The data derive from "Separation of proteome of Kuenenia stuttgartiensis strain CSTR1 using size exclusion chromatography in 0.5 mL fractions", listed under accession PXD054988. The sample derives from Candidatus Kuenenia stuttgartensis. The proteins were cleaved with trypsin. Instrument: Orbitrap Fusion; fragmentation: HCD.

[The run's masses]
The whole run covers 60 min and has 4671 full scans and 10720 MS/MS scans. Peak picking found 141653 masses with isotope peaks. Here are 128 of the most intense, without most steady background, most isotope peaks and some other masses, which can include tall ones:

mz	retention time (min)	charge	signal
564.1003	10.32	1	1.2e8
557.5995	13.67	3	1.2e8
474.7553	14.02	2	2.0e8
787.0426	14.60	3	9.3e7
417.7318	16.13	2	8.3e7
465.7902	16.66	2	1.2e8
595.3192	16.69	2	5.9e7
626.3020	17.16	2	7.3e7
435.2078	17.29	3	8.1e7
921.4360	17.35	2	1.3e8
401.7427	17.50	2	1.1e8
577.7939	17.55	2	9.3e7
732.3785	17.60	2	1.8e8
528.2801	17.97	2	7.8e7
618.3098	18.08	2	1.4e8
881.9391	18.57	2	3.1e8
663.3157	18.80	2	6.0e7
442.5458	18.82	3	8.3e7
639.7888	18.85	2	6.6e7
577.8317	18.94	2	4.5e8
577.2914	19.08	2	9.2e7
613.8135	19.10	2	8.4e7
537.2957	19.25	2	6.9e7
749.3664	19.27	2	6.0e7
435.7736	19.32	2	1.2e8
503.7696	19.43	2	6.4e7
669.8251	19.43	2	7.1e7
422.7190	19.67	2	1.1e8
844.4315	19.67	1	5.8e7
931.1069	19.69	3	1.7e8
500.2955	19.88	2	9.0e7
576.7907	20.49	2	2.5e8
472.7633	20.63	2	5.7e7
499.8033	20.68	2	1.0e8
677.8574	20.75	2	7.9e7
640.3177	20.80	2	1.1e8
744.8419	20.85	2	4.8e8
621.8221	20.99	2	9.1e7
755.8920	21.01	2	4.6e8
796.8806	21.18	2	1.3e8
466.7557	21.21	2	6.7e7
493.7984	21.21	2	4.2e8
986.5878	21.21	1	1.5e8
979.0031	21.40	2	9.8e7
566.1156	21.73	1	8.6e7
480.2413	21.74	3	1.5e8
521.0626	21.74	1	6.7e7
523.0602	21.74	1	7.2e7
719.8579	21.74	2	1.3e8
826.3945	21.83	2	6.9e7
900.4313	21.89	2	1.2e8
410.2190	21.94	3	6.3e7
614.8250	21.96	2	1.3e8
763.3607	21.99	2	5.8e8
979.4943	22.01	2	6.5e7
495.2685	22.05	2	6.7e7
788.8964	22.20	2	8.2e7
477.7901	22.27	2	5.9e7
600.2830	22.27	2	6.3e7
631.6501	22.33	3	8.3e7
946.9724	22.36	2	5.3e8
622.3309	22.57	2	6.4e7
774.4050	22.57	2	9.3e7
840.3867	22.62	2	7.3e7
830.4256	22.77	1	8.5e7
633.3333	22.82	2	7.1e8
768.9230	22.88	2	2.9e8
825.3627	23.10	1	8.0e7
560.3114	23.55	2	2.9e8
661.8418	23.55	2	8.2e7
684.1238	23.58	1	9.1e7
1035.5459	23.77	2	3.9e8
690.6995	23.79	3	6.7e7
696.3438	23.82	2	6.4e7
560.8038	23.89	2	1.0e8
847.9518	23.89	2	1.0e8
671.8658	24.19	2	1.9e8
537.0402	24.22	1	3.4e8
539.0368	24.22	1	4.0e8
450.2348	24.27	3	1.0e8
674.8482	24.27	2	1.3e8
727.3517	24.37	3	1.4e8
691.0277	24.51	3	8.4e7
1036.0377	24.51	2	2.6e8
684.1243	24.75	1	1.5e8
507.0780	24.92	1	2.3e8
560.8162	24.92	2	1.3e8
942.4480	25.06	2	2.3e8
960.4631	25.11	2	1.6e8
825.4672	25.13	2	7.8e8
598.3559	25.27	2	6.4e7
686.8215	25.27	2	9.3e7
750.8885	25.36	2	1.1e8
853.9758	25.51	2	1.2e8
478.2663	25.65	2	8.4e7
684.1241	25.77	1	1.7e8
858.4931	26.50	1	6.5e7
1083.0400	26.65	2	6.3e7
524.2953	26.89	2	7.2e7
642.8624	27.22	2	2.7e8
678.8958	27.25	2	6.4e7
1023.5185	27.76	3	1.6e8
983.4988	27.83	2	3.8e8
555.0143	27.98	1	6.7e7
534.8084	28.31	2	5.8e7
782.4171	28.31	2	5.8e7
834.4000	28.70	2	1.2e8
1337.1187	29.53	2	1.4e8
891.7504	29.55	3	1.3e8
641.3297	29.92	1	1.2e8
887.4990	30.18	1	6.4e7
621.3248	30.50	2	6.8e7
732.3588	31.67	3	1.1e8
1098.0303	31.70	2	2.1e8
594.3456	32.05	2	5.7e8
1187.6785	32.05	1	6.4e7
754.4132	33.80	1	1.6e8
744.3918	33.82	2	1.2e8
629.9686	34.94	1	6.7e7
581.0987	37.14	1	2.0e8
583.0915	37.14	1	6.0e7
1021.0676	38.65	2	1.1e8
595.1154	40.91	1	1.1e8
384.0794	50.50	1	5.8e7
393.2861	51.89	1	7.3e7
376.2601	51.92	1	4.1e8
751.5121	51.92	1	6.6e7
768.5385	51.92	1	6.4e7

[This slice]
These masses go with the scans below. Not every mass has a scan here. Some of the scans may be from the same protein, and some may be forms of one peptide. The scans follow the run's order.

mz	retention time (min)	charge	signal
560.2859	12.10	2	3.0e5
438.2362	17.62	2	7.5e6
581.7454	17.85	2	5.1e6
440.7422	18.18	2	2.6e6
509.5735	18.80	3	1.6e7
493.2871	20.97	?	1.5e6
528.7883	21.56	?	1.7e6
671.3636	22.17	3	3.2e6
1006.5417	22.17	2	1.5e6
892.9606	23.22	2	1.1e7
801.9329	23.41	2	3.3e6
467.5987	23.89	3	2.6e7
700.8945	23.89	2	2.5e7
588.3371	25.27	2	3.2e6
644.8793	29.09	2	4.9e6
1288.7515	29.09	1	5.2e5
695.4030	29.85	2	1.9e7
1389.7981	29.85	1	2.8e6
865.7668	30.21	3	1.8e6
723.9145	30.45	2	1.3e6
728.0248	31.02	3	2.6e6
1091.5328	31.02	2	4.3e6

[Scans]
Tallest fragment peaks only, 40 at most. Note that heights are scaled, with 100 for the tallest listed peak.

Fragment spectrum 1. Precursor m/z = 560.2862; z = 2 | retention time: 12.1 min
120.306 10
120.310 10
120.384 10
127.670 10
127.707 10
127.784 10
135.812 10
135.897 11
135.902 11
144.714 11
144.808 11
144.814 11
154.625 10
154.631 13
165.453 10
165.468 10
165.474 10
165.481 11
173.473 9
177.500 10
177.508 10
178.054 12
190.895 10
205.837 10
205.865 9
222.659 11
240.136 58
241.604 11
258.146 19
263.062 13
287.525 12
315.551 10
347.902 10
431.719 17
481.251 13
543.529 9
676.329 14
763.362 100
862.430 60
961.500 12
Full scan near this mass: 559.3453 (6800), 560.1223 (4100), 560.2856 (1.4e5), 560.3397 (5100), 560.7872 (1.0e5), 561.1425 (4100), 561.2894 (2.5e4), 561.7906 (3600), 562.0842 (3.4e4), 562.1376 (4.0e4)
Proposed sequence: GTVVSDEREK (moderate)
Protein: Polymer-forming cytoskeletal (KsCSTR_41370, A0A6G7GVB6, Kuenenia stuttgartiensis), if the peptide is right
Fragment assignments:
240.136 → b3-H2O+
258.146 → b3+
431.719 → y7++
481.251 → y8++
676.329 → y5+
763.362 → y6+
862.430 → y7+
961.500 → y8+

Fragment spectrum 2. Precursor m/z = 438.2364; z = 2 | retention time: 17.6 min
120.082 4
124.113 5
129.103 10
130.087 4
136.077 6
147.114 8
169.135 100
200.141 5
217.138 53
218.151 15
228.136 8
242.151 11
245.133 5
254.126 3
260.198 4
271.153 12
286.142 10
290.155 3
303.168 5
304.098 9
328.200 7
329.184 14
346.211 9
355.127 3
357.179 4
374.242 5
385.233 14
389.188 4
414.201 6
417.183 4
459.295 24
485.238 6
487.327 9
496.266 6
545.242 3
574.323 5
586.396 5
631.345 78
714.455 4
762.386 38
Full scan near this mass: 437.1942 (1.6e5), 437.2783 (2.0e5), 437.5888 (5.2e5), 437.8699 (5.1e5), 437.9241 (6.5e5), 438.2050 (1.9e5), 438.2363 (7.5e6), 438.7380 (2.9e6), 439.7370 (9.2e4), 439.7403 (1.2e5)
Proposed sequence: LMGDLQAK (very high)
Protein: Polymer-forming cytoskeletal (KsCSTR_41370, A0A6G7GVB6, Kuenenia stuttgartiensis)
Fragment assignments:
129.103 → y1-H2O+
130.087 → y1-NH3+
147.114 → y1+
200.141 → y2-H2O+
217.138 → a2+
218.151 → y2+
242.151 → internal LQ
245.133 → b2+
286.142 → internal GDL
304.098 → internal MGD
328.200 → y3-H2O+
329.184 → y3-NH3+
346.211 → y3+
357.179 → internal DLQ
389.188 → a4+
414.201 → internal GDLQ
417.183 → b4+
459.295 → y4+
574.323 → y5+
631.345 → y6+
762.386 → y7+

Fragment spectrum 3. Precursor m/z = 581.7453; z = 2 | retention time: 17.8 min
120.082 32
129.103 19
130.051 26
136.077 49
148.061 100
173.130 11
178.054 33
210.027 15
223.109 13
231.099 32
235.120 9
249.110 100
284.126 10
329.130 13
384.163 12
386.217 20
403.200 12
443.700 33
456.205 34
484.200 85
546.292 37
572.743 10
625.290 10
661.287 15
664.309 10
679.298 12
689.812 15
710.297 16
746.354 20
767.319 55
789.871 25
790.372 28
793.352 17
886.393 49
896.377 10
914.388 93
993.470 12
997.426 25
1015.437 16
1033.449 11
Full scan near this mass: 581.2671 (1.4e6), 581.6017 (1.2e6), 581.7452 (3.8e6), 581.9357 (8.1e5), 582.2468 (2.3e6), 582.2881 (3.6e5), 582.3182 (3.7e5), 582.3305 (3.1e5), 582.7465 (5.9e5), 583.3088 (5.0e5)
Proposed sequence: C(+57.02)SVHPEGFTE (very high)
Protein: Polymer-forming cytoskeletal (KsCSTR_41370, A0A6G7GVB6, Kuenenia stuttgartiensis)
Fragment assignments:
120.082 → imm. F
130.051 → y1-H2O+
148.061 → y1+
231.099 → y2-H2O+
235.120 → internal HP
249.110 → y2+
284.126 → internal PEG
329.130 → b3-H2O+
384.163 → b7++
456.205 → a4+
484.200 → b4+
572.743 → parent-H2O++
661.287 → y6-H2O+
679.298 → y6+
710.297 → b6+
767.319 → b7+
886.393 → a8+
896.377 → b8-H2O+
914.388 → b8+
997.426 → b9-H2O+
1015.437 → b9+

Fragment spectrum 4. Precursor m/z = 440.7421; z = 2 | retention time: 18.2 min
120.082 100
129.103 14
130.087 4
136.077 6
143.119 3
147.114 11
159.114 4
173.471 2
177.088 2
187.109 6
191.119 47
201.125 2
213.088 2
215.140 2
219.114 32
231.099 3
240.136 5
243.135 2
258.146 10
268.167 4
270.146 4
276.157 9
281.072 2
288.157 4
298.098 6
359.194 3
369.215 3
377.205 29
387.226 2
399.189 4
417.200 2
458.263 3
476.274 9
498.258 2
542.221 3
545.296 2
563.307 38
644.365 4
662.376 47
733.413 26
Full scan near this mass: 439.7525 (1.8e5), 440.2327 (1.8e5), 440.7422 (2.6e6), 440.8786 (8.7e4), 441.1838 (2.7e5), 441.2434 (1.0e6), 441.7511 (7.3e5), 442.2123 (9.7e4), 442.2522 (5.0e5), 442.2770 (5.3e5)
Proposed sequence: FAVSVTEK (very high)
Protein: Exonuclease SbcC (KsCSTR_07100, Q1PZM2, Kuenenia stuttgartiensis)
Fragment assignments:
120.082 → imm. F
129.103 → y1-H2O+
130.087 → y1-NH3+
147.114 → y1+
159.114 → internal VS-CO
187.109 → internal VS
191.119 → a2+
201.125 → internal VT
213.088 → internal TE-H2O
219.114 → b2+
231.099 → internal TE
258.146 → y2-H2O+
270.146 → internal SVT-H2O
276.157 → y2+
288.157 → internal SVT
359.194 → y3-H2O+
377.205 → y3+
387.226 → internal VSVT
417.200 → internal SVTE
458.263 → y4-H2O+
476.274 → y4+
545.296 → y5-H2O+
563.307 → y5+
644.365 → y6-H2O+
662.376 → y6+
733.413 → y7+

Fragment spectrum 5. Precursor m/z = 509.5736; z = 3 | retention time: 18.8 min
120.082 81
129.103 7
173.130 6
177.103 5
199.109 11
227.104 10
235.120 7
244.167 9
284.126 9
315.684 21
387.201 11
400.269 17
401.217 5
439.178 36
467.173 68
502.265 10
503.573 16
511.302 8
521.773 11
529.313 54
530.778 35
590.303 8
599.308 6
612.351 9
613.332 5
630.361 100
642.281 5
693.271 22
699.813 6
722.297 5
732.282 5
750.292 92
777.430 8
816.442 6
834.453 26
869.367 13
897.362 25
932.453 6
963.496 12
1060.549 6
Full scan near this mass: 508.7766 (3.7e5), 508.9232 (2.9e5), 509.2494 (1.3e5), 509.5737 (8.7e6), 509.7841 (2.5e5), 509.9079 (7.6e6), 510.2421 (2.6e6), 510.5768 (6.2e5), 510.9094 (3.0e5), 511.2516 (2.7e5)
Proposed sequence: C(+39.99)SVHPEGFTERPK (moderate)
Protein: Polymer-forming cytoskeletal (KsCSTR_41370, A0A6G7GVB6, Kuenenia stuttgartiensis), if the peptide is right
Fragment assignments:
120.082 → imm. F
129.103 → y1-H2O+
199.109 → internal PE-CO
227.104 → internal PE
235.120 → internal HP
244.167 → y2+
284.126 → internal PEG
315.684 → y5++
387.201 → internal TER
400.269 → y3+
439.178 → a4+
467.173 → b4+
503.573 → parent-H2O+++
511.302 → y4-H2O+
521.773 → y9-H2O++
529.313 → y4+
530.778 → y9++
590.303 → y10-H2O++
599.308 → y10++
612.351 → y5-H2O+
613.332 → y5-NH3+
630.361 → y5+
642.281 → b11++
693.271 → b6+
722.297 → a7+
732.282 → b7-H2O+
750.292 → b7+
777.430 → y6+
816.442 → y7-H2O+
834.453 → y7+
869.367 → a8+
897.362 → b8+
963.496 → y8+
1060.549 → y9+

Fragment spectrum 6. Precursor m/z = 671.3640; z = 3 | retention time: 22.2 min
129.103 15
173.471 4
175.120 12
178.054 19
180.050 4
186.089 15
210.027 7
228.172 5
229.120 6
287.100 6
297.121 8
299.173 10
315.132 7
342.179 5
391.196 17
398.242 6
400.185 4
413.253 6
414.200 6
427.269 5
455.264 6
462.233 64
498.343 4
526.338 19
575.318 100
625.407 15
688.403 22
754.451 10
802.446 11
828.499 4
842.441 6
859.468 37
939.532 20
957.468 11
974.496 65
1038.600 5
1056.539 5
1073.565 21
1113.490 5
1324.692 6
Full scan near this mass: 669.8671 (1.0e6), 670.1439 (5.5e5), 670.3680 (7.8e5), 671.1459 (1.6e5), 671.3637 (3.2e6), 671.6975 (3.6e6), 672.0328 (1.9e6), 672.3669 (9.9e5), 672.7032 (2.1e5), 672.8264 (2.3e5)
Proposed sequence: VKNAIVEGQVDGNIIASER (very high)
Protein: Polymer-forming cytoskeletal (KsCSTR_41370, A0A6G7GVB6, Kuenenia stuttgartiensis)
Fragment assignments:
175.120 → y1+
186.089 → internal NA
228.172 → b2+
229.120 → internal VE
287.100 → internal DGN
297.121 → internal EGQ-H2O
299.173 → internal NAI
315.132 → internal EGQ
391.196 → y3+
398.242 → internal NAIV
400.185 → internal GQVD
413.253 → b4+
414.200 → internal VEGQ
427.269 → internal KNAI
462.233 → y4+
498.343 → a5+
526.338 → b5+
575.318 → y5+
625.407 → b6+
688.403 → y6+
754.451 → b7+
802.446 → y7+
842.441 → y8-NH3+
859.468 → y8+
939.532 → b9+
957.468 → y9-NH3+
974.496 → y9+
1038.600 → b10+
1056.539 → y10-NH3+
1073.565 → y10+
1324.692 → b13+

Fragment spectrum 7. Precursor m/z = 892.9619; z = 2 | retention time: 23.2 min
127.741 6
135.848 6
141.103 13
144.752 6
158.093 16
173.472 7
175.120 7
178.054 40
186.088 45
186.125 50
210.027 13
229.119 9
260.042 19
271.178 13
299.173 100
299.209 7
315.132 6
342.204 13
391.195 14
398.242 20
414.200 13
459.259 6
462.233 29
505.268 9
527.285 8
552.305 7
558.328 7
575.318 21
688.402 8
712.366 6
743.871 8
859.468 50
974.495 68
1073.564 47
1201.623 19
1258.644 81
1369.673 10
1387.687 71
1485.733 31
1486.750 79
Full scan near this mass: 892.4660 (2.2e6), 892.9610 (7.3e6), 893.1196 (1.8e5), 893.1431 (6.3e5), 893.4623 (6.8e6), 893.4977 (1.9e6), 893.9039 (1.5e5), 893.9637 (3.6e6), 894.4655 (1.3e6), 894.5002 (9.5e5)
Compared with scan 6, this peptide measures about 227.16 Da lighter. The peaks in common include scan 6's y1+, y3+, y4+, y5+, y6+, y8+, y9+ and y10+. Moved by the same mass: scan 6's b4+ to 186.088 (b2+ here), b5+ to 299.173 (b3+ here), b6+ to 398.242 (b4+ here), b7+ to 527.285 (b5+ here), b9+ to 712.366 (b7+ here).
Proposed sequence: NAIVEGQVDGNIIASER (very high)
Protein: Polymer-forming cytoskeletal (KsCSTR_41370, A0A6G7GVB6, Kuenenia stuttgartiensis)
Fragment assignments:
158.093 → a2+
175.120 → y1+
186.088 → b2+
229.119 → internal VE
271.178 → a3+
299.173 → b3+
315.132 → internal EGQ
342.204 → internal IVE
391.195 → y3+
398.242 → b4+
414.200 → internal VEGQ
462.233 → y4+
527.285 → b5+
575.318 → y5+
688.402 → y6+
712.366 → b7+
859.468 → y8+
974.495 → y9+
1073.564 → y10+
1201.623 → y11+
1258.644 → y12+
1369.673 → y13-H2O+
1387.687 → y13+
1486.750 → y14+

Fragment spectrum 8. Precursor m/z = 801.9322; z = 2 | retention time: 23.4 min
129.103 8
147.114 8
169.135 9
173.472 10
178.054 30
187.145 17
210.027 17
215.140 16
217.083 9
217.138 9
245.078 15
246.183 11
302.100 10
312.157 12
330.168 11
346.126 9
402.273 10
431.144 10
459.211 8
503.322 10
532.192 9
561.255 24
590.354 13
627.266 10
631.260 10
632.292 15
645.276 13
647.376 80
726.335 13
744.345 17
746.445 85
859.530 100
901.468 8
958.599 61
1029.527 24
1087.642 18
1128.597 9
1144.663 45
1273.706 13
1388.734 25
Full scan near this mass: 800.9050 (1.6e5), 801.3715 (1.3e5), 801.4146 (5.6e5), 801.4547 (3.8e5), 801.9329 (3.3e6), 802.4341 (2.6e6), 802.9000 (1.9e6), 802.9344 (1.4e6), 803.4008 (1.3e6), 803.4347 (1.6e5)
Proposed sequence: LTDEGEVIVGSTGVVK (very high)
Protein: Polymer-forming cytoskeletal (KsCSTR_41370, A0A6G7GVB6, Kuenenia stuttgartiensis)
Fragment assignments:
129.103 → y1-H2O+
147.114 → y1+
187.145 → a2+
215.140 → b2+
217.083 → internal TD
245.078 → internal DE
246.183 → y2+
302.100 → internal DEG
312.157 → b3-H2O+
330.168 → b3+
346.126 → internal TDE
402.273 → y4+
431.144 → internal DEGE
459.211 → b4+
503.322 → y5+
590.354 → y6+
627.266 → b6-H2O+
645.276 → b6+
647.376 → y7+
726.335 → b7-H2O+
744.345 → b7+
746.445 → y8+
859.530 → y9+
958.599 → y10+
1087.642 → y11+
1144.663 → y12+
1273.706 → y13+
1388.734 → y14+

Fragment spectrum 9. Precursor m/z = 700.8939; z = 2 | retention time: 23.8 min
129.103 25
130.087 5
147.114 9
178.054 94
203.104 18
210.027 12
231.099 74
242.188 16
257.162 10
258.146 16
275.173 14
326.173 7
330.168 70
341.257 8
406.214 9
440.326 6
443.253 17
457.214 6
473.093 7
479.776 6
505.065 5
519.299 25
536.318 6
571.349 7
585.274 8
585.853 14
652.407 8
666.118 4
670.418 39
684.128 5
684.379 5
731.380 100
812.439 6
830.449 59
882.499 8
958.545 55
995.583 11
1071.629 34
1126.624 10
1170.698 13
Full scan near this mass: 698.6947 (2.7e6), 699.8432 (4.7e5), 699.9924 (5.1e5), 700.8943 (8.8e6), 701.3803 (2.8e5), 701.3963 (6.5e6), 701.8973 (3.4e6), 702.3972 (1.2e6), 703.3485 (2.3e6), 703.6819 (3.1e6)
Proposed sequence: TEVLKVPDLMQK (very high)
Protein: Exonuclease SbcC (KsCSTR_07100, Q1PZM2, Kuenenia stuttgartiensis)
Fragment assignments:
129.103 → y1-H2O+
130.087 → y1-NH3+
147.114 → y1+
203.104 → a2+
231.099 → b2+
242.188 → internal LK
257.162 → y2-H2O+
258.146 → y2-NH3+
275.173 → y2+
326.173 → internal PDL
330.168 → b3+
341.257 → internal VLK
406.214 → y3+
440.326 → internal VLKV
443.253 → b4+
457.214 → internal PDLM
479.776 → y8++
519.299 → y4+
536.318 → y9++
571.349 → b5+
585.274 → internal PDLMQ
585.853 → y10++
652.407 → b6-H2O+
670.418 → b6+
731.380 → y6+
812.439 → y7-H2O+
830.449 → y7+
882.499 → b8+
958.545 → y8+
995.583 → b9+
1071.629 → y9+
1126.624 → b10+
1170.698 → y10+

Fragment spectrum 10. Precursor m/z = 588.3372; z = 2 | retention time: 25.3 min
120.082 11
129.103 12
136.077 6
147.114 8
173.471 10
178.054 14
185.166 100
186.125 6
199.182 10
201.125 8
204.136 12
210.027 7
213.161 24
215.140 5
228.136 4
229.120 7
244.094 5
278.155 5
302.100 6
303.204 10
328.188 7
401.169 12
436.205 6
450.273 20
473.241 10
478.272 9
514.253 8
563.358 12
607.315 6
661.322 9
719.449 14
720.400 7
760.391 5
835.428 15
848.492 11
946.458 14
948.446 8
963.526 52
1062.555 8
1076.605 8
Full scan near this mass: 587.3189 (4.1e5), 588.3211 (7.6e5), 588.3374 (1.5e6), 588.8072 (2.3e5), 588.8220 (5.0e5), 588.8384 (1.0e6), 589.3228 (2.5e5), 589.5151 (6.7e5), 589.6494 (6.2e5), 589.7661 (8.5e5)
Proposed sequence: VIDEGVIFVGK (very high)
Protein: Polymer-forming cytoskeletal (KsCSTR_41370, A0A6G7GVB6, Kuenenia stuttgartiensis)
Fragment assignments:
120.082 → imm. F
129.103 → y1-H2O+
147.114 → y1+
185.166 → a2+
186.125 → y2-H2O+
201.125 → internal ID-CO
204.136 → y2+
213.161 → b2+
229.120 → internal ID
302.100 → internal DEG
303.204 → y3+
328.188 → b3+
401.169 → internal DEGV
450.273 → y4+
514.253 → b5+
563.358 → y5+
719.449 → y7+
848.492 → y8+
963.526 → y9+
1076.605 → y10+

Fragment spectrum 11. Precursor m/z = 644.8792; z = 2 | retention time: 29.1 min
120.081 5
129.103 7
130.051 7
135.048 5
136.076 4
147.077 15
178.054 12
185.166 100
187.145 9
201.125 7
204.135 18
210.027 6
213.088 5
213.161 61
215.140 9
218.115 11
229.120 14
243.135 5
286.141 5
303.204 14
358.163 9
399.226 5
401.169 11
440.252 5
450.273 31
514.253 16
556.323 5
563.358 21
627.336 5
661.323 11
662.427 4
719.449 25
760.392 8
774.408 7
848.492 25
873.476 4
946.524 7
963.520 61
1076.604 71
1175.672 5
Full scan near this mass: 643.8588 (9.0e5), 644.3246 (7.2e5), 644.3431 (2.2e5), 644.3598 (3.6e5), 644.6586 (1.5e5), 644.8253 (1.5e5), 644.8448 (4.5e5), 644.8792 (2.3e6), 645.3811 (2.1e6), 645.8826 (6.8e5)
Against scan 10, the neutral mass is about 113.08 Da heavier. Recurring here: scan 10's y2+, y3+, y4+, y5+, y7+, y8+, y9+ and y10+. Moved by the same mass: that scan's b5+ to 627.336 (b6+ here).
Proposed sequence: LVIDEGVIFVGK (very high)
Protein: Polymer-forming cytoskeletal (KsCSTR_41370, A0A6G7GVB6, Kuenenia stuttgartiensis)
Fragment assignments:
120.081 → imm. F
129.103 → y1-H2O+
185.166 → a2+
201.125 → internal ID-CO
204.135 → y2+
213.161 → b2+
229.120 → internal ID
286.141 → internal EGV
303.204 → y3+
358.163 → internal IDE
399.226 → internal EGVI
401.169 → internal DEGV
450.273 → y4+
563.358 → y5+
627.336 → b6+
662.427 → y6+
719.449 → y7+
848.492 → y8+
963.520 → y9+
1076.604 → y10+
1175.672 → y11+

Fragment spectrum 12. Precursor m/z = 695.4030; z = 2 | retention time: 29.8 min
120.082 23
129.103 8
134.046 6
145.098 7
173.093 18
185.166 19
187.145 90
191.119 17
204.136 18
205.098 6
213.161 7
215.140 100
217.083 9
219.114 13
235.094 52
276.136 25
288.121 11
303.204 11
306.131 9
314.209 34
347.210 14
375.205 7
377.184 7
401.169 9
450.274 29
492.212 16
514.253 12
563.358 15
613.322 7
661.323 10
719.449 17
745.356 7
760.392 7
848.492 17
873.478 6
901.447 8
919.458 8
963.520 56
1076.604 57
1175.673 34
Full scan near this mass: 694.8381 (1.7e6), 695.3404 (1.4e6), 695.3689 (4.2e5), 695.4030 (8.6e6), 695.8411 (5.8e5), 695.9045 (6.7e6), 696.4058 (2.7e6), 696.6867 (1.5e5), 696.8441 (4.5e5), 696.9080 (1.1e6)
Against scan 11, this peptide measures about 101.05 Da heavier. Recurring here: that scan's y3+, y4+, y5+, y7+, y8+, y9+, y10+ and y11+. Shifted by that mass: scan 11's b2+ to 314.209 (b3+ here).
Proposed sequence: TLVIDEGVIFVGK (very high)
Protein: Polymer-forming cytoskeletal (KsCSTR_41370, A0A6G7GVB6, Kuenenia stuttgartiensis)
Fragment assignments:
120.082 → imm. F
129.103 → y1-H2O+
185.166 → internal LV-CO
187.145 → a2+
204.136 → y2+
213.161 → internal LV
215.140 → b2+
303.204 → y3+
314.209 → b3+
401.169 → internal DEGV
450.274 → y4+
563.358 → y5+
719.449 → y7+
848.492 → y8+
963.520 → y9+
1076.604 → y10+
1175.673 → y11+

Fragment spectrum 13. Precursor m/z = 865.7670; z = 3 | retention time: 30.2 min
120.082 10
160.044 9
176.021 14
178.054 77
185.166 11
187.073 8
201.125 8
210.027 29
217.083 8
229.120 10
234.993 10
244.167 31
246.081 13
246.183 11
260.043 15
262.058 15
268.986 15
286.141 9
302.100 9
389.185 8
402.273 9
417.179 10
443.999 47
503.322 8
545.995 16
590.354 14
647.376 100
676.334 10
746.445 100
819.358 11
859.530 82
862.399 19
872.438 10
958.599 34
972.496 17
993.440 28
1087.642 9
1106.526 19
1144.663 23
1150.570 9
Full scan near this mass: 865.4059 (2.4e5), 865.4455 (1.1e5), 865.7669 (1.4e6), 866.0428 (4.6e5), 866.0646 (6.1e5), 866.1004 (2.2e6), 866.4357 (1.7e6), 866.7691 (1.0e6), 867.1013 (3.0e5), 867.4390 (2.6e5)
Against scan 8, this peptide measures about 992.43 Da heavier. Shared peaks include scan 8's y5+, y6+, y7+, y8+, y9+, y10+, y11+ and y12+.
Proposed sequence: IDGKFDGEMLTDEGEVIVGSTGVVK (very high)
Protein: Polymer-forming cytoskeletal (KsCSTR_41370, A0A6G7GVB6, Kuenenia stuttgartiensis)
Fragment assignments:
120.082 → imm. F
187.073 → internal GE
201.125 → a2+
217.083 → internal TD
229.120 → b2+
246.183 → y2+
286.141 → b3+
302.100 → internal DGE
402.273 → y4+
503.322 → y5+
590.354 → y6+
647.376 → y7+
676.334 → b6+
746.445 → y8+
819.358 → b15++
859.530 → y9+
862.399 → b8+
958.599 → y10+
993.440 → b9+
1087.642 → y11+
1106.526 → b10+
1144.663 → y12+

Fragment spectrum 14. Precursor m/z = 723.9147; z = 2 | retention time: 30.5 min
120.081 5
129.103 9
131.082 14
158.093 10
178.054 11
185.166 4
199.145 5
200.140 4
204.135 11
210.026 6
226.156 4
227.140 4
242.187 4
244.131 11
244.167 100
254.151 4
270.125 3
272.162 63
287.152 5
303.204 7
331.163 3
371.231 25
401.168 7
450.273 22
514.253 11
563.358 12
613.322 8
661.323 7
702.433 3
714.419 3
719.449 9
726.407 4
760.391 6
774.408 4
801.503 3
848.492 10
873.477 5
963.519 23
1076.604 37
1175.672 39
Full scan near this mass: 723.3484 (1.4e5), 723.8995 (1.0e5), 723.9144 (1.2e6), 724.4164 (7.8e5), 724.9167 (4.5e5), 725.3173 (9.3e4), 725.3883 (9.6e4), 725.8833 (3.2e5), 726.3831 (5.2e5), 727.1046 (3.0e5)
Against scan 12, the neutral mass is about 57.02 Da heavier. Recurring here: that scan's y3+, y4+, y5+, y7+, y8+, y9+, y10+ and y11+. Shifted by that mass: that scan's b2+ to 272.162, b3+ to 371.231.
Proposed sequence: (+57.02)-TLVIDEGVIFVGK (low)
Protein: Polymer-forming cytoskeletal (KsCSTR_41370, A0A6G7GVB6, Kuenenia stuttgartiensis), if the peptide is right
Fragment assignments:
120.081 → imm. F
129.103 → y1-H2O+
131.082 → a1+
204.135 → y2+
244.167 → a2+
254.151 → b2-H2O+
272.162 → b2+
303.204 → y3+
371.231 → b3+
401.168 → internal DEGV
450.273 → y4+
563.358 → y5+
719.449 → y7+
848.492 → y8+
963.519 → y9+
1076.604 → y10+
1175.672 → y11+

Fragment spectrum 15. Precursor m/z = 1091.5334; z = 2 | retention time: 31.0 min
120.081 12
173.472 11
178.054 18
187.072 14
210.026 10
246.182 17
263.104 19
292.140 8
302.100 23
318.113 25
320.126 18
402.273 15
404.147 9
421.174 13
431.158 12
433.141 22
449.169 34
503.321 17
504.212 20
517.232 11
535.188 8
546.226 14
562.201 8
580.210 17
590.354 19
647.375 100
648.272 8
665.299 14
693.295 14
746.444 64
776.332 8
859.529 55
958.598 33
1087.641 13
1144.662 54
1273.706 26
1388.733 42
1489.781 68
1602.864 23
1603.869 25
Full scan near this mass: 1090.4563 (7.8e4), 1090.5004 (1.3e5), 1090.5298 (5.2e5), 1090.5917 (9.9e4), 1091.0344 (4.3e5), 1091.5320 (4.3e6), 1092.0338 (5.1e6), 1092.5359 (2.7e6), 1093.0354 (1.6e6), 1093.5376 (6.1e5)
Relative to scan 13, the neutral mass is about 413.23 Da lighter. Recurring here: scan 13's y5+, y6+, y7+, y8+, y9+, y10+, y11+ and y12+. Moved by the same mass: that scan's b6+ to 263.104 (b2+ here), b8+ to 449.169 (b4+ here), b9+ to 580.210 (b5+ here), b10+ to 693.295 (b6+ here).
Proposed sequence: FDGEMLTDEGEVIVGSTGVVK (very high)
Protein: Polymer-forming cytoskeletal (KsCSTR_41370, A0A6G7GVB6, Kuenenia stuttgartiensis)
Fragment assignments:
120.081 → imm. F
187.072 → internal GE
246.182 → y2+
263.104 → b2+
302.100 → internal DGE
318.113 → internal GEM
320.126 → b3+
402.273 → y4+
421.174 → a4+
431.158 → b4-H2O+
433.141 → internal DGEM
449.169 → b4+
503.321 → y5+
562.201 → b5-H2O+
580.210 → b5+
590.354 → y6+
647.375 → y7+
665.299 → a6+
693.295 → b6+
746.444 → y8+
776.332 → b7-H2O+
859.529 → y9+
958.598 → y10+
1087.641 → y11+
1144.662 → y12+
1273.706 → y13+
1388.733 → y14+
1489.781 → y15+
1602.864 → y16+
1603.869 → y16+ 13C

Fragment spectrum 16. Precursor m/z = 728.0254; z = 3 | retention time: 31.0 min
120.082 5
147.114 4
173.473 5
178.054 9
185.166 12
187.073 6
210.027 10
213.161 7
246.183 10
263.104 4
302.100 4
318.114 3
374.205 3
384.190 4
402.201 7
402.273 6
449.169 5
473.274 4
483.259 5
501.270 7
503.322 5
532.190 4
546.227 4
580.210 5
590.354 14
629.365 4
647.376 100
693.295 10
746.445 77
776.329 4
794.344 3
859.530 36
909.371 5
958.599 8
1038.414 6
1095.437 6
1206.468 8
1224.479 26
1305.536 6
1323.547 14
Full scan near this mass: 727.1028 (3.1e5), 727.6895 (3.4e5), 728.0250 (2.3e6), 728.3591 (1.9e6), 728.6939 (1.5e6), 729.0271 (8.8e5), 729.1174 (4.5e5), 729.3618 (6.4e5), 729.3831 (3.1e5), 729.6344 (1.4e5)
The same neutral mass as scan 15, at another charge and at about the same time. Shared peaks include that scan's y2+, y4+, y5+, y6+, y7+, y8+, y9+ and y10+.
Proposed sequence: FDGEMLTDEGEVIVGSTGVVK (very high)
Protein: Polymer-forming cytoskeletal (KsCSTR_41370, A0A6G7GVB6, Kuenenia stuttgartiensis)
Fragment assignments:
120.082 → imm. F
147.114 → y1+
185.166 → internal VI-CO
187.073 → internal GE
213.161 → internal VI
246.183 → y2+
263.104 → b2+
302.100 → internal DGE
318.114 → internal GEM
402.273 → y4+
449.169 → b4+
503.322 → y5+
580.210 → b5+
590.354 → y6+
629.365 → y7-H2O+
647.376 → y7+
693.295 → b6+
746.445 → y8+
776.329 → b7-H2O+
794.344 → b7+
859.530 → y9+
909.371 → b8+
958.599 → y10+
1038.414 → b9+
1095.437 → b10+
1206.468 → b11-H2O+
1224.479 → b11+
1305.536 → b12-H2O+
1323.547 → b12+

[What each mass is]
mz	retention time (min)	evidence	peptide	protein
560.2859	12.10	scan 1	GTVVSDEREK (uncertain)	Polymer-forming cytoskeletal (A0A6G7GVB6), if the peptide is right
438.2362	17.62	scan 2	LMGDLQAK	Polymer-forming cytoskeletal (A0A6G7GVB6)
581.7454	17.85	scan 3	C(+57.02)SVHPEGFTE	Polymer-forming cytoskeletal (A0A6G7GVB6)
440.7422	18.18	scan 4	FAVSVTEK	Exonuclease SbcC (Q1PZM2)
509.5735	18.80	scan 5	C(+39.99)SVHPEGFTERPK (uncertain)	Polymer-forming cytoskeletal (A0A6G7GVB6), if the peptide is right
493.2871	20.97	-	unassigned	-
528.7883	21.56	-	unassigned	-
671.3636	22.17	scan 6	VKNAIVEGQVDGNIIASER	Polymer-forming cytoskeletal (A0A6G7GVB6)
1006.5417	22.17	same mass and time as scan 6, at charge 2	VKNAIVEGQVDGNIIASER	Polymer-forming cytoskeletal (A0A6G7GVB6)
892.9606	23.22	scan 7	NAIVEGQVDGNIIASER	Polymer-forming cytoskeletal (A0A6G7GVB6)
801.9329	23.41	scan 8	LTDEGEVIVGSTGVVK	Polymer-forming cytoskeletal (A0A6G7GVB6)
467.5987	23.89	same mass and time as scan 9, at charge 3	TEVLKVPDLMQK	Exonuclease SbcC (Q1PZM2)
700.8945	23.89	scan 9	TEVLKVPDLMQK	Exonuclease SbcC (Q1PZM2)
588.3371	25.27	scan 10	VIDEGVIFVGK	Polymer-forming cytoskeletal (A0A6G7GVB6)
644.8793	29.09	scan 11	LVIDEGVIFVGK	Polymer-forming cytoskeletal (A0A6G7GVB6)
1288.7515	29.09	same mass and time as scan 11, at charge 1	LVIDEGVIFVGK	Polymer-forming cytoskeletal (A0A6G7GVB6)
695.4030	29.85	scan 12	TLVIDEGVIFVGK	Polymer-forming cytoskeletal (A0A6G7GVB6)
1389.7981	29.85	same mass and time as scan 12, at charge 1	TLVIDEGVIFVGK	Polymer-forming cytoskeletal (A0A6G7GVB6)
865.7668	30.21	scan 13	IDGKFDGEMLTDEGEVIVGSTGVVK	Polymer-forming cytoskeletal (A0A6G7GVB6)
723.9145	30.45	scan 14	(+57.02)-TLVIDEGVIFVGK (uncertain)	Polymer-forming cytoskeletal (A0A6G7GVB6), if the peptide is right
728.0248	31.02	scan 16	FDGEMLTDEGEVIVGSTGVVK	Polymer-forming cytoskeletal (A0A6G7GVB6)
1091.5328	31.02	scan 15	FDGEMLTDEGEVIVGSTGVVK	Polymer-forming cytoskeletal (A0A6G7GVB6)

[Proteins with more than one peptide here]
- Scans 2, 3, 6, 7, 8, 10, 11, 12, 13, 15 and 16: 10 peptides of Polymer-forming cytoskeletal (KsCSTR_41370, A0A6G7GVB6, Kuenenia stuttgartiensis). These scans cover residues 53-77, 82-100 and 109-139 of its 153 residues. Scans 1, 5 and 14 may belong here too.
- Scans 4 and 9: 2 peptides of Exonuclease SbcC (KsCSTR_07100, Q1PZM2, Kuenenia stuttgartiensis). These scans cover residues 25-32 and 52-63 of its 269 residues.